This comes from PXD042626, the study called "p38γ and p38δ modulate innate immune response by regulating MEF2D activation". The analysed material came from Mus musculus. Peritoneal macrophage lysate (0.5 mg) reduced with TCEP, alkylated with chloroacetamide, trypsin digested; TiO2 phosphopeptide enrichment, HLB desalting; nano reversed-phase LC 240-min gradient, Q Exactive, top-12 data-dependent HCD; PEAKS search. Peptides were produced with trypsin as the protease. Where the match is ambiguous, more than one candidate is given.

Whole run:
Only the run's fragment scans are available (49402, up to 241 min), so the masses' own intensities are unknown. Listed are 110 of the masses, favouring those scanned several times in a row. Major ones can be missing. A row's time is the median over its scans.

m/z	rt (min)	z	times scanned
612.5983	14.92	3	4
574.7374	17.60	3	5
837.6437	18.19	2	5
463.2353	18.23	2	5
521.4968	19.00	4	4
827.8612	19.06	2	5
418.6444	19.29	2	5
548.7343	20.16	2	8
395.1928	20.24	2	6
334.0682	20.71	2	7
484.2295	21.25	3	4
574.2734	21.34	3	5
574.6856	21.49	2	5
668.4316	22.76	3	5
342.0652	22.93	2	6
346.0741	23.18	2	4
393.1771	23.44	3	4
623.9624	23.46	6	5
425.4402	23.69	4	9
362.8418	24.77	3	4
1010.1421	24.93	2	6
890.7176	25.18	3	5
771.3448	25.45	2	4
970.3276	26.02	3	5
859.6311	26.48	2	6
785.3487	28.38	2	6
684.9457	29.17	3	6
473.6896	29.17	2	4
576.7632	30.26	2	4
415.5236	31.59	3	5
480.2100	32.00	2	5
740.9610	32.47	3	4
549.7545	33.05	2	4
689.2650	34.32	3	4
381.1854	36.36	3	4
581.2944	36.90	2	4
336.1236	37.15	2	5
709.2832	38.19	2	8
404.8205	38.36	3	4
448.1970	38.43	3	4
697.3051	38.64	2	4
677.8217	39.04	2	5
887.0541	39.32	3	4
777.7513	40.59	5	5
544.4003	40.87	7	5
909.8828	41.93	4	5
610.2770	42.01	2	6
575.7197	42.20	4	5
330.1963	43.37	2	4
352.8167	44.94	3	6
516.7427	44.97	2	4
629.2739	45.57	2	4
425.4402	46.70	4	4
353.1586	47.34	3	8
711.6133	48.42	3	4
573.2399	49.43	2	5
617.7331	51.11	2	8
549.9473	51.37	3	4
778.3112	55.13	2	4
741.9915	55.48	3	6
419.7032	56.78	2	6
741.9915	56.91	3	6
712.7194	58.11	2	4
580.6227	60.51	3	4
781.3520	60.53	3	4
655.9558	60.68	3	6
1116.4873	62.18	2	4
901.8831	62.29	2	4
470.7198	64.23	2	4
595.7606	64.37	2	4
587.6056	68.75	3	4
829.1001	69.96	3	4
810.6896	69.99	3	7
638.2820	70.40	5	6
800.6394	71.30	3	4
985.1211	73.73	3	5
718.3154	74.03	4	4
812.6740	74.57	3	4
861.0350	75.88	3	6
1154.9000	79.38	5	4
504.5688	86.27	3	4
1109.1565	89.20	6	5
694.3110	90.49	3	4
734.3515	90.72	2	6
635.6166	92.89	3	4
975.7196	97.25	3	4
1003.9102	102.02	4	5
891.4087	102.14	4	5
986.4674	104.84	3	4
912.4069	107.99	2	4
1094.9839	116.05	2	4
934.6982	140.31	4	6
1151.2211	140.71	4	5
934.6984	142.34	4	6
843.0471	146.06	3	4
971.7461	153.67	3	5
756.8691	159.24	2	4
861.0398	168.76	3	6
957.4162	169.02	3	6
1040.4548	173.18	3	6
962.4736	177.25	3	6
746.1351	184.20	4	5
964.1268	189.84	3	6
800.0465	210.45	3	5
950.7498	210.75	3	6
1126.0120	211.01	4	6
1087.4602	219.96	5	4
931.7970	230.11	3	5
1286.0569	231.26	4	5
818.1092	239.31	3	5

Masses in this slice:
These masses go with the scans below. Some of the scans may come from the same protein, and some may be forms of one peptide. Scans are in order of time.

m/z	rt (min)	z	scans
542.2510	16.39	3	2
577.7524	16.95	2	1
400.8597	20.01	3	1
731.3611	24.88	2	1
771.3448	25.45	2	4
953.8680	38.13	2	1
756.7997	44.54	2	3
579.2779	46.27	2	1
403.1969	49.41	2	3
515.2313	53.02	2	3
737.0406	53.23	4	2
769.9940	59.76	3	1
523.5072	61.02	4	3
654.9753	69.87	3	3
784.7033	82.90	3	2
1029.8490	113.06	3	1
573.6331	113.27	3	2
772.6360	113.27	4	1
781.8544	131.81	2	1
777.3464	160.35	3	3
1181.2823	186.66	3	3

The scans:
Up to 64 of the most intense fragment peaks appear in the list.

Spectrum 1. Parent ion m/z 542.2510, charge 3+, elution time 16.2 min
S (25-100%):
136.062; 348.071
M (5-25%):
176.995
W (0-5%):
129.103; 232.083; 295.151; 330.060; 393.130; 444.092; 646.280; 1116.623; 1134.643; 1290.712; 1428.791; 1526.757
Ion assignments: y10 = 1134.643 | y1-H2O = 129.103 | y10-H2O = 1116.623 | b3-H3PO4 = 393.130 | b5-H3PO4 = 646.280
Match: S[Phospho]RS[Phospho]PRPSKPHTSK
Est. probability: 0.55
Source protein: Pre-mRNA-splicing factor CWC25 homolog (Cwc25, Q9DBF7), if the peptide is right

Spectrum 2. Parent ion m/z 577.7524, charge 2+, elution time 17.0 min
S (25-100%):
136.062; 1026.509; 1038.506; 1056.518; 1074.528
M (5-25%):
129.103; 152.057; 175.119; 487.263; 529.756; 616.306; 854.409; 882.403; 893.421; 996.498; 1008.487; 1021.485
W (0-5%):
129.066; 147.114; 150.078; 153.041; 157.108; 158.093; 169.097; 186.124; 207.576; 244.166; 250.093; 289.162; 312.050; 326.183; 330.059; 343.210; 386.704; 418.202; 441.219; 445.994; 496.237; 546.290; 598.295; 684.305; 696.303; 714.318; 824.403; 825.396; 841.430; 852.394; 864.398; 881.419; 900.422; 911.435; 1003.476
Ion assignments: y1 +R = 175.119 | y3 +PA = 343.210 | y5 +GS = 487.263 | y6 +E = 616.306 | y7²⁺ +R = 386.704 | b2 +GA = 129.066 | y1-H2O = 157.108 | y1-NH3 = 158.093 | y3-NH3 = 326.183 | y6-H2O = 598.295 | y8-H3PO4 = 841.430 | b5-H3PO4 = 441.219 | b8-H3PO4 = 714.318 | b10-H3PO4 = 882.403
Match: GASS[Phospho]REGSPAR
Est. probability: 0.65
Competing matches: GAS[Phospho]SREGSPAR (confidence 0.20)
The site of the modification is ambiguous.
Source protein: BAG family molecular chaperone regulator 3 (Bag3, Q9JLV1)

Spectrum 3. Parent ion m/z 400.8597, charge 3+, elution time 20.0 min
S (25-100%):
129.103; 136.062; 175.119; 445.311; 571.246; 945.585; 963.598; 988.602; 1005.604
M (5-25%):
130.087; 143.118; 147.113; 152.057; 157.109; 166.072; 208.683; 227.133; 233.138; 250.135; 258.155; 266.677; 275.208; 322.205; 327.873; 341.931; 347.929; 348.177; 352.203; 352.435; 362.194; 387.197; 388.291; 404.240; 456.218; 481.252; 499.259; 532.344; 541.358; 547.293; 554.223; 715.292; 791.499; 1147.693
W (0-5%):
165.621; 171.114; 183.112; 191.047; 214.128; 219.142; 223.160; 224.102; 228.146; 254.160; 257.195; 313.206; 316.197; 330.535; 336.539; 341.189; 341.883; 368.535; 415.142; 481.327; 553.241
Ion assignments: y1 +K = 147.113 | y2 +K = 275.208 | y3 +L = 388.291 | y4 +G = 445.311 | y4²⁺ = 223.160 | y5 +S = 532.344 | y5²⁺ = 266.677 | b2 +RT = 258.155 | b3 +E = 387.197 | y1-H2O = 129.103 | y1-NH3 = 130.087 | y2-H2O = 257.195 | b4-H3PO4 = 456.218 | b5-H3PO4 = 571.246 | b7-H3PO4 = 715.292
Match: RTES[Phospho]DSGLKK
Est. probability: 0.99
Source protein: A-kinase anchor protein 13 (Akap13, E9Q394)

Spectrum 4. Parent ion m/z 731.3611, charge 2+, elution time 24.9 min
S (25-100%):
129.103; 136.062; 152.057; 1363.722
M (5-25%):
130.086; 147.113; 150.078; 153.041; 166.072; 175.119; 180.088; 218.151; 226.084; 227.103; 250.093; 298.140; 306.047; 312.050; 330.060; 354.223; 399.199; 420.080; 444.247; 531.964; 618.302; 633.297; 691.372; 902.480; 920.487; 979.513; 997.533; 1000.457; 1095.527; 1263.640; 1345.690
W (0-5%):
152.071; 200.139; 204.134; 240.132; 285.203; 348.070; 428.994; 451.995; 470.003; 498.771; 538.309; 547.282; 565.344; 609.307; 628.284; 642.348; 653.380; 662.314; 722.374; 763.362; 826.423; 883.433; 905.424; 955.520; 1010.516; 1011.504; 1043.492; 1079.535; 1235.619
Ion assignments: y1 +K = 147.113 | y2 +A = 218.151 | y4 +PE = 444.247 | y6 +PT = 642.348 | y8 +PS = 826.423 | y10 +PS = 1010.516 | b2 +KR = 285.203 | y1-H2O = 129.103 | y1-NH3 = 130.086 | y2-H2O = 200.139 | y11-H3PO4 = 1079.535 | b3-H3PO4 = 354.223 | b5-H3PO4 = 538.309 | b9-H3PO4 = 920.487 | b9-H2O = 1000.457
Match: KRS[Phospho]PSPSPTPEAK
Est. probability: 0.85
Source protein: SWI/SNF complex subunit SMARCC2 (Smarcc2, Q6PDG5)

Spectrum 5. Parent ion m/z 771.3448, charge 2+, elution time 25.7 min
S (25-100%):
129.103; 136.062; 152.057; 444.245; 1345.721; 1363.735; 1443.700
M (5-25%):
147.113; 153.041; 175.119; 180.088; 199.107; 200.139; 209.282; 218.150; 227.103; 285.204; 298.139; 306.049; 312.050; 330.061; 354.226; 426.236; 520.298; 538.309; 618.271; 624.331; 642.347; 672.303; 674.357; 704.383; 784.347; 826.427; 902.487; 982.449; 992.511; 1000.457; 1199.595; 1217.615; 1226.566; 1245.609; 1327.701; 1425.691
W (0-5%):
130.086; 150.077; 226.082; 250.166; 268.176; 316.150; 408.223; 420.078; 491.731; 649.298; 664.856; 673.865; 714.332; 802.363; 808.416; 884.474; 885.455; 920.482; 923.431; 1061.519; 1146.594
Relative to scan 4, this peptide measures about 79.97 Da heavier. The peaks in common include scan 4's b2, y1, y2, y4, y6 and y8.
Ion assignments: y1 +K = 147.113 | y2 +A = 218.150 | y4 +PE = 444.245 | y6 +PT = 642.347 | y8 +PS = 826.427 | b2 +KR = 285.204 | y1-H2O = 129.103 | y1-NH3 = 130.086 | y2-H2O = 200.139 | y4-H2O = 426.236 | y6-H2O = 624.331 | y8-H2O = 808.416 | y10-H3PO4 = 992.511 | b2-NH3 = 268.176 | b3-H3PO4 = 354.226 | b5-H3PO4 = 618.271 | b7-H3PO4 = 802.363 | b9-H3PO4 = 1000.457 | b11-H3PO4 = 1226.566 | b12-H3PO4²⁺ = 649.298 | int PEA = 298.139
Match: KRS[Phospho]PS[Phospho]PSPTPEAK
Est. probability: 0.85
Competing matches: KRS[Phospho]PSPS[Phospho]PTPEAK (confidence 0.15)
The site of the modification is ambiguous.
Source protein: SWI/SNF complex subunit SMARCC2 (Smarcc2, Q6PDG5)

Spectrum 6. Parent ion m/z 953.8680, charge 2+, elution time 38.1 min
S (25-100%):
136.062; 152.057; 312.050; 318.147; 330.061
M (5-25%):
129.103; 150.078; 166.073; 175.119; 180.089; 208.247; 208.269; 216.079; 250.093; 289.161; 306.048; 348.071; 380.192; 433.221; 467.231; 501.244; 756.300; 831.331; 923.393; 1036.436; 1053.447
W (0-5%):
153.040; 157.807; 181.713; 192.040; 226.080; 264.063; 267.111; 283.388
Ion assignments: y1 +R = 175.119 | y2 +N = 289.161 | y4 +PD = 501.244 | b3 +LEH = 380.192 | b4 +S = 467.231 | b6 +C[Carbamidomethyl]E = 756.300 | y10-H3PO4 = 1053.447
Match: LEHSC[Carbamidomethyl]EPPDSSS[Phospho]PDNR
Est. probability: 0.40
Competing matches: LEHSC[Carbamidomethyl]EPPDS[Phospho]SSPDNR (confidence 0.25); LEHSC[Carbamidomethyl]EPPDSS[Phospho]SPDNR (confidence 0.20)
The site of the modification is ambiguous.
Source protein: Interleukin-1 receptor-associated kinase 4 (Irak4, Q8R4K2)

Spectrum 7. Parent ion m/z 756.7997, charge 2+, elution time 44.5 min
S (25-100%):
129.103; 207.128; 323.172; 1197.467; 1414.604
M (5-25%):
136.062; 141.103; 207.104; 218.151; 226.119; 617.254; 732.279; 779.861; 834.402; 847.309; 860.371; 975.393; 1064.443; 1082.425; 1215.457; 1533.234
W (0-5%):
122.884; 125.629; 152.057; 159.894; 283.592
Ion assignments: y2 +KA = 218.151 | y7 = 834.402 | y9 +DD = 1064.443 | b10-H3PO4 = 1082.425 | b11-H3PO4 = 1197.467
Match: [Gln->pyro-Glu]-QAS[Phospho]VDDSREEDKA
Est. probability: 0.90
Source protein: Protein phosphatase Slingshot homolog 3 (Ssh3, Q8K330)

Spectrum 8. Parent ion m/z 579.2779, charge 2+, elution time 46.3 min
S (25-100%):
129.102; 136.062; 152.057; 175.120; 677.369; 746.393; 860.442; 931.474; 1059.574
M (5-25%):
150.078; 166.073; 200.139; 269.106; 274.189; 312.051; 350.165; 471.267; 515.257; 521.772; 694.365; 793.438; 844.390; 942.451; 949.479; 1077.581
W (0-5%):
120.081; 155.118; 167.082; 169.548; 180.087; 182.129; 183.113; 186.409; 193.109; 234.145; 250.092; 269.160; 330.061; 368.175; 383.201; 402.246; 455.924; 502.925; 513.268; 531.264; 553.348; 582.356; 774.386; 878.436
Ion assignments: y1 +R = 175.120 | y2 +V = 274.189 | y3 +Q = 402.246 | y5 +FQ = 677.369 | b2 +KA = 200.139 | y6-H3PO4 = 746.393 | y7-H3PO4 = 860.442 | y8-H3PO4 = 931.474 | b2-H2O = 182.129 | b2-NH3 = 183.113 | b4-H3PO4 = 383.201 | imm(F) = 120.081
Match: KANS[Phospho]FQQVR
Est. probability: 0.99
Source protein: High affinity immunoglobulin gamma Fc receptor I (Fcgr1, P26151)

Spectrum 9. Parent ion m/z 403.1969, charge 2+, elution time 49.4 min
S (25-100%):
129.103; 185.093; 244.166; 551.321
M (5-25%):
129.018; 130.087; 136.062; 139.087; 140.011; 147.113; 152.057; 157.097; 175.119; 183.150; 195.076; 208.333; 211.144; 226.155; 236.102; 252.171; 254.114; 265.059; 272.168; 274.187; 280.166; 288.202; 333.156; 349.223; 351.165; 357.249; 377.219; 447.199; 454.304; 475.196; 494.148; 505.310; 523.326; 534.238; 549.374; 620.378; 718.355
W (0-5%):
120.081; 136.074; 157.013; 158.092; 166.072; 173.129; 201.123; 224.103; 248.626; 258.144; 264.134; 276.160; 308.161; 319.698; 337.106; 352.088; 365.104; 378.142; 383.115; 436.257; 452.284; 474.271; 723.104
Ion assignments: y1 +K = 147.113 | y2 +P = 244.166 | y3 +L = 357.249 | y4 +P = 454.304 | y6 +PS[Phospho] = 718.355 | b2 +SP = 185.093 | b3 +S[Phospho] = 352.088 | y1-H2O = 129.103 | y1-NH3 = 130.087 | y2-H2O = 226.155 | y5-H3PO4 = 523.326 | y6-H3PO4 = 620.378 | b3-H3PO4 = 254.114 | b4-H3PO4 = 351.165 | a2 = 157.097 | int PL-CO = 183.150 | int PL = 211.144 | int PS[Phospho] = 265.059 | int S[Phospho]PL = 378.142 | int PS[Phospho]PL = 475.196
Match: SPS[Phospho]PLPK
Est. probability: 0.80
Competing matches: S[Phospho]PSPLPK (confidence 0.20)
The site of the modification is ambiguous.
Source protein: Receptor-transporting protein 4 (Rtp4, Q9ER80)

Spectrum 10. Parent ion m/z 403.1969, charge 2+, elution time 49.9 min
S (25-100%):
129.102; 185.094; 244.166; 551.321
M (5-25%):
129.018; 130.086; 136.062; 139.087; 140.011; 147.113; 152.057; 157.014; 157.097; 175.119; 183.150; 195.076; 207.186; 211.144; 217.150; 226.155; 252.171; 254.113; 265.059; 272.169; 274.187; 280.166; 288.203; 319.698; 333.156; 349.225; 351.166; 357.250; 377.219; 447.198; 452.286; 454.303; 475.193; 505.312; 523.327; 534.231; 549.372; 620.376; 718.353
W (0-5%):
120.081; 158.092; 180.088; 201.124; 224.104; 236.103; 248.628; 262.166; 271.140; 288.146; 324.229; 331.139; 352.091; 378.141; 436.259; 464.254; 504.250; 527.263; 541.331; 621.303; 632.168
Ion assignments: y1 +K = 147.113 | y2 +P = 244.166 | y3 +L = 357.250 | y4 +P = 454.303 | y5 +S[Phospho] = 621.303 | y6 +P = 718.353 | b2 +SP = 185.094 | b3 +S[Phospho] = 352.091 | y1-H2O = 129.102 | y1-NH3 = 130.086 | y2-H2O = 226.155 | y5-H3PO4 = 523.327 | y5-H3PO4²⁺ = 262.166 | y6-H3PO4 = 620.376 | b3-H3PO4 = 254.113 | b4-H3PO4 = 351.166 | b5-H3PO4 = 464.254 | a2 = 157.097 | int S[Phospho]PL = 378.141 | int PS[Phospho]PL = 475.193
Match: SPS[Phospho]PLPK
Est. probability: 0.95
Source protein: Receptor-transporting protein 4 (Rtp4, Q9ER80)

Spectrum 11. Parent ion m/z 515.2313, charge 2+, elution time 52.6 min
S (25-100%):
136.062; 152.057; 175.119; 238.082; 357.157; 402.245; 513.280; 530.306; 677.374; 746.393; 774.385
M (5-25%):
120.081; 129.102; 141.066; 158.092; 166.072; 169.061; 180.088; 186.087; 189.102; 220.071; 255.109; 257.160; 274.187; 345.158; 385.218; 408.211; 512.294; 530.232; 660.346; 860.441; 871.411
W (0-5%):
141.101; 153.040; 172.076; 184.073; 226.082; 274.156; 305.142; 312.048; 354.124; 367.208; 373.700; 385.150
Against scan 8, this peptide measures about 128.09 Da lighter. The peaks in common include that scan's y1, y2, y3 and y5.
Ion assignments: y1 +R = 175.119 | y2 +V = 274.187 | y3 +Q = 402.245 | y4 +Q = 530.306 | y5 +F = 677.374 | b2 +AN = 186.087 | y2-NH3 = 257.160 | y3-NH3 = 385.218 | y4-H2O = 512.294 | y4-NH3 = 513.280 | y5-NH3 = 660.346 | y6-H3PO4 = 746.393 | y6-H3PO4²⁺ = 373.700 | y7-H3PO4 = 860.441 | b2-NH3 = 169.061 | b3-H3PO4 = 255.109 | b5-H3PO4 = 530.232 | a2 = 158.092 | imm(F) = 120.081
Match: ANS[Phospho]FQQVR
Est. probability: 0.99
Source protein: High affinity immunoglobulin gamma Fc receptor I (Fcgr1, P26151)

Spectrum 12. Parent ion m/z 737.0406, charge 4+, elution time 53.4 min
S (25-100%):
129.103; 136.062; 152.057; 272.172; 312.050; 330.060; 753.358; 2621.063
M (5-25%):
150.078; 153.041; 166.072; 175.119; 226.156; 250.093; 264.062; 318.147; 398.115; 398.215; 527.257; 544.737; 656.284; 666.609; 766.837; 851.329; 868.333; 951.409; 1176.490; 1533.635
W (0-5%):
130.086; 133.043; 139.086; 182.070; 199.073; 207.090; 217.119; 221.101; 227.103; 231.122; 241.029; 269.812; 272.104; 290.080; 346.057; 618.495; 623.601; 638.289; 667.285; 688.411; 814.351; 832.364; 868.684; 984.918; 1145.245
Ion assignments: y1 +R = 175.119 | y2 +P = 272.172 | y7 = 851.329 | b11²⁺ = 638.289 | b13²⁺ +EQ = 766.837 | y4-H3PO4 = 398.215 | y5-H3PO4 = 527.257 | y7-H3PO4 = 753.358 | b2-NH3 = 272.104 | b20-H3PO4²⁺ = 1176.490 | imm(C(cam)) = 133.043
Match: KC[Carbamidomethyl]EESGLERGEEQEHS[Phospho]EPEEGS[Phospho]PR
Est. probability: 0.90
Source protein: G patch domain-containing protein 8 (Gpatch8, A2A6A1)

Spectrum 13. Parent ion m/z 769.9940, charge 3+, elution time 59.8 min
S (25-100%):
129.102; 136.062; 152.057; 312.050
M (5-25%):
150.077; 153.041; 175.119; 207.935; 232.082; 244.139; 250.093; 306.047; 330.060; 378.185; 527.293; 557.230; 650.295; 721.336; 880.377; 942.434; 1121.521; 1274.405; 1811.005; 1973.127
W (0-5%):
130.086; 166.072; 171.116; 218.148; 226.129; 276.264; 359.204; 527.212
Ion assignments: y2 +AK = 218.148 | y3 +C[Carbamidomethyl] = 378.185 | y6 +GSQ = 650.295 | y8 +TE = 880.377 | y10 +LQ = 1121.521 | b2 +RS = 244.139 | y1-H2O = 129.102 | y1-NH3 = 130.086 | b2-H2O = 226.129 | b5-H3PO4 = 557.230 | b8-H3PO4 = 942.434
Match: RSS[Phospho]EDKQEM[Oxidation]LQTEGSQC[Carbamidomethyl]AK
Est. probability: 0.60
Competing matches: RS[Phospho]SEDKQEM[Oxidation]LQTEGSQC[Carbamidomethyl]AK (confidence 0.30)
The site of the modification is ambiguous.
Source protein: V-type proton ATPase subunit H (Atp6v1h, Q8BVE3)

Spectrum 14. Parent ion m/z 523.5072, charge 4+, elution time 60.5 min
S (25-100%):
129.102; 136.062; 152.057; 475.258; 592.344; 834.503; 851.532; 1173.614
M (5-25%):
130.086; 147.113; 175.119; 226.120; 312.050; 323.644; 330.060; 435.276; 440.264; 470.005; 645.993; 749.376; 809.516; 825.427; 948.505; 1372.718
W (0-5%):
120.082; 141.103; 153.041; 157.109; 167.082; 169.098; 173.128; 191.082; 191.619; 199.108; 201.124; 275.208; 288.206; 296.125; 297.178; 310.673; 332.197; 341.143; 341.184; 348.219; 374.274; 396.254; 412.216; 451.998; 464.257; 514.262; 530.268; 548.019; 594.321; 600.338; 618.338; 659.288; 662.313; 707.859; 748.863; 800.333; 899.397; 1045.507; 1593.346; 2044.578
Ion assignments: y1 +K = 147.113 | y2 +K = 275.208 | y3 +V = 374.274 | y5 +ED = 618.338 | y8 +DSK = 948.505 | y10 +PQ = 1173.614 | b2 +AP = 169.098 | b4 +TA = 341.184 | b5 +A = 412.216 | y1-H2O = 129.102 | y1-NH3 = 130.086 | y5-H2O = 600.338 | y9-NH3²⁺ = 530.268 | b7-H3PO4 = 594.321 | a2 = 141.103
Match: APTAALS[Phospho]PEPQDSKEDVKK
Est. probability: 0.90
Source protein: Scaffold attachment factor B1 (Safb, D3YXK2) (or a close relative)

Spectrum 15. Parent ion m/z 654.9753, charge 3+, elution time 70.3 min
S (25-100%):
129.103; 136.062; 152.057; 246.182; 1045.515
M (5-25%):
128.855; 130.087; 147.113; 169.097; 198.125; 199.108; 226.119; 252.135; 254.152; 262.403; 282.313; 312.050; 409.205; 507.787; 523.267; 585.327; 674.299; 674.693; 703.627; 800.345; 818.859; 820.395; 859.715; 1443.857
Relative to scan 14, this peptide measures about 128.10 Da lighter. Recurring here: that scan's b2 and y1. Moved by the same mass: scan 14's y3 to 246.182 (y2 here), y8 to 820.395 (y7 here), y10 to 1045.515 (y9 here).
Ion assignments: y1 +K = 147.113 | y2 +V = 246.182 | y7 = 820.395 | y9 +PQ = 1045.515 | y9²⁺ = 523.267 | b2 +AP = 169.097 | y1-H2O = 129.103 | y1-NH3 = 130.087 | b3-H2O = 252.135 | b7-H2O = 674.299
Match: APTAALS[Phospho]PEPQDSKEDVK
Est. probability: 0.80
Competing matches: APT[Phospho]AALSPEPQDSKEDVK (confidence 0.10)
The site of the modification is ambiguous.
Source protein: Scaffold attachment factor B1 (Safb, D3YXK2) (or a close relative)

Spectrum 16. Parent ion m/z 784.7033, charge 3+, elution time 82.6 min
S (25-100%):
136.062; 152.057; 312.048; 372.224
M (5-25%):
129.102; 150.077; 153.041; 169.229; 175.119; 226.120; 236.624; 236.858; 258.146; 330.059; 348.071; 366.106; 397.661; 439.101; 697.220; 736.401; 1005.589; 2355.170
Ion assignments: no ion series assigned
Match: not identified

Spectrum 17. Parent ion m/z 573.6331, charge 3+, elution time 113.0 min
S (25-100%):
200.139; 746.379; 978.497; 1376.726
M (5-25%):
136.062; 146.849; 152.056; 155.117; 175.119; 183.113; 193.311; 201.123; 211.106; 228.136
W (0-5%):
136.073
Ion assignments: y1 +R = 175.119 | y8 = 978.497 | y11 +IER = 1376.726 | y12²⁺ +D = 746.379 | b2 +NL = 228.136 | b2-NH3 = 211.106 | a2 = 200.139 | imm(Y) = 136.073
Match: NLDIERPTYTNLNR
Est. probability: 0.75
Source protein: Tubulin alpha-1A chain (Tuba1a, P68369) (or a close relative), if the peptide is right

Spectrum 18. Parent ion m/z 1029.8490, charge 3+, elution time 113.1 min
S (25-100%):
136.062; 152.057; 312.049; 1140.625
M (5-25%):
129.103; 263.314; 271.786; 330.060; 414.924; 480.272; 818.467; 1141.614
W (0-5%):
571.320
Ion assignments: y4 = 480.272 | y8 = 818.467 | y11 +PPQ = 1140.625
Match: KGEPAEAEVPS[Phospho]EIKDSSLPPQPAGIPAHR
Est. probability: 0.20
Competing matches: KGEPAEAEVPSEIKDSS[Phospho]LPPQPAGIPAHR (confidence 0.20); KGEPAEAEVPSEIKDS[Phospho]SLPPQPAGIPAHR (confidence 0.20)
The site of the modification is ambiguous.
Source protein: FK506-binding protein 15 (Fkbp15, Q6P9Q6), if the peptide is right

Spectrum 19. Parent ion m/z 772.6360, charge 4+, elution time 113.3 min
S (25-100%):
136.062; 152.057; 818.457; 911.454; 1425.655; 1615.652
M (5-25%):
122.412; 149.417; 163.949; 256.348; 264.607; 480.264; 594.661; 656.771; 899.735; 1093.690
Ion assignments: y4 = 480.264 | y8 = 818.457 | b9 = 911.454
Match: KGEPAEAEVPSEIKDSS[Phospho]LPPQPAGIPAHR
Est. probability: 0.30
Competing matches: KGEPAEAEVPS[Phospho]EIKDSSLPPQPAGIPAHR (confidence 0.15); KGEPAEAEVPSEIKDS[Phospho]SLPPQPAGIPAHR (confidence 0.15)
The site of the modification is ambiguous.
Source protein: FK506-binding protein 15 (Fkbp15, Q6P9Q6), if the peptide is right

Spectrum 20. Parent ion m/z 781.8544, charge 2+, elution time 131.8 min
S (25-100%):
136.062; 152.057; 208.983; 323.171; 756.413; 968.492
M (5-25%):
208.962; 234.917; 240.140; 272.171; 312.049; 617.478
Ion assignments: y2 +PR = 272.171 | y6 = 756.413 | y8 +PD = 968.492
Match: QGS[Phospho]LEPDWGLQPR
Est. probability: 0.90
Source protein: Transmembrane protein C16orf54 homolog (Q8C708)

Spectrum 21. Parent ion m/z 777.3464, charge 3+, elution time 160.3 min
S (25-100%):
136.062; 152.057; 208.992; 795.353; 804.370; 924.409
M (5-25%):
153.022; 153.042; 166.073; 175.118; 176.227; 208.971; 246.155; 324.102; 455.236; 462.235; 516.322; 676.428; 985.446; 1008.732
Ion assignments: y1 +R = 175.118 | y2 +A = 246.155 | y4 +SE = 462.235 | y7 +GEF = 795.353 | y8 +E = 924.409 | b4 = 455.236 | b6 +WY = 804.370
Match: AFVHWYVGEGMEEGEFSEAR
Est. probability: 0.90
Source protein: Tubulin alpha-1A chain (Tuba1a, P68369) (or a close relative)

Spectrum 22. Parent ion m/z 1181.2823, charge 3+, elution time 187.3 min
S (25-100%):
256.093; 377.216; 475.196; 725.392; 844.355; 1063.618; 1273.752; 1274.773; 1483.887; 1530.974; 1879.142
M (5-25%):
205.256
Ion assignments: y7 = 725.392 | y10 +PLK = 1063.618 | y12 +PL = 1273.752 | y14 +PL = 1483.887 | b3-H2O = 256.093 | int PS[Phospho]PI = 475.196
Match: DSAAPS[Phospho]PIPASDSLSADPVVTPLPLPLKPGEPGLR
Est. probability: 0.25
Competing matches: DSAAPSPIPASDSLSADPVVT[Phospho]PLPLPLKPGEPGLR (confidence 0.15); DS[Phospho]AAPSPIPASDSLSADPVVTPLPLPLKPGEPGLR (confidence 0.05); DSAAPSPIPASDSLS[Phospho]ADPVVTPLPLPLKPGEPGLR (confidence 0.05)
The site of the modification is ambiguous.
Source protein: FK506-binding protein 15 (Fkbp15, Q6P9Q6), if the peptide is right

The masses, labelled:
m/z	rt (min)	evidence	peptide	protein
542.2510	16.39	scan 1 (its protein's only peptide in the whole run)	S[Phospho]RS[Phospho]PRPSKPHTSK (uncertain)	Cwc25, if the peptide is right (rests on one peptide)
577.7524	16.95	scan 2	GASS[Phospho]REGSPAR (site uncertain)	Bag3
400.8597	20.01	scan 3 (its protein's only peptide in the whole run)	RTES[Phospho]DSGLKK	Akap13 (rests on one peptide)
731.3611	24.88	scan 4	KRS[Phospho]PSPSPTPEAK	Smarcc2
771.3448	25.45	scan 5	KRS[Phospho]PS[Phospho]PSPTPEAK (site uncertain)	Smarcc2
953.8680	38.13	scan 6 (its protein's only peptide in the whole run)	LEHSC[Carbamidomethyl]EPPDSSS[Phospho]PDNR (site uncertain)	Irak4 (rests on one peptide)
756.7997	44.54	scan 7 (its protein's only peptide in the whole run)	[Gln->pyro-Glu]-QAS[Phospho]VDDSREEDKA	Ssh3 (rests on one peptide)
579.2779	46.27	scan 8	KANS[Phospho]FQQVR	Fcgr1
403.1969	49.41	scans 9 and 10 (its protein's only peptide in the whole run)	SPS[Phospho]PLPK	Rtp4 (rests on one peptide)
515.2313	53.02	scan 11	ANS[Phospho]FQQVR	Fcgr1
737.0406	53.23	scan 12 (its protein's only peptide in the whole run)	KC[Carbamidomethyl]EESGLERGEEQEHS[Phospho]EPEEGS[Phospho]PR	Gpatch8 (rests on one peptide)
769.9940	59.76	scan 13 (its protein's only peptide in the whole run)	RSS[Phospho]EDKQEM[Oxidation]LQTEGSQC[Carbamidomethyl]AK (site uncertain)	Atp6v1h (rests on one peptide)
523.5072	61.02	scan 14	APTAALS[Phospho]PEPQDSKEDVKK	Safb (or a close relative)
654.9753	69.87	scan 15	APTAALS[Phospho]PEPQDSKEDVK (site uncertain)	Safb (or a close relative)
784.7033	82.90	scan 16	unknown	-
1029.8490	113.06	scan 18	KGEPAEAEVPS[Phospho]EIKDSSLPPQPAGIPAHR (only a guess)	Fkbp15, if the peptide is right
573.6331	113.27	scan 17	NLDIERPTYTNLNR (uncertain)	Tuba1a (or a close relative), if the peptide is right
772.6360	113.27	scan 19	KGEPAEAEVPSEIKDSS[Phospho]LPPQPAGIPAHR (only a guess)	Fkbp15, if the peptide is right
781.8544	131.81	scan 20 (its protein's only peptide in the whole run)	QGS[Phospho]LEPDWGLQPR	Transmembrane protein C16orf54 homolog (Q8C708) (rests on one peptide)
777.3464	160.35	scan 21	AFVHWYVGEGMEEGEFSEAR	Tuba1a (or a close relative)
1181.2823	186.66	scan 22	DSAAPS[Phospho]PIPASDSLSADPVVTPLPLPLKPGEPGLR (only a guess)	Fkbp15, if the peptide is right

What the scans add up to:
- Scans 8 and 11: 2 peptides of High affinity immunoglobulin gamma Fc receptor I (Fcgr1, P26151). These scans cover residues 344-352 of its 404 residues.
- Scans 14 and 15: 2 peptides of Scaffold attachment factor B1 (Safb, D3YXK2). These scans cover residues 360-378 of its 937 residues. Each could also come from a close relative.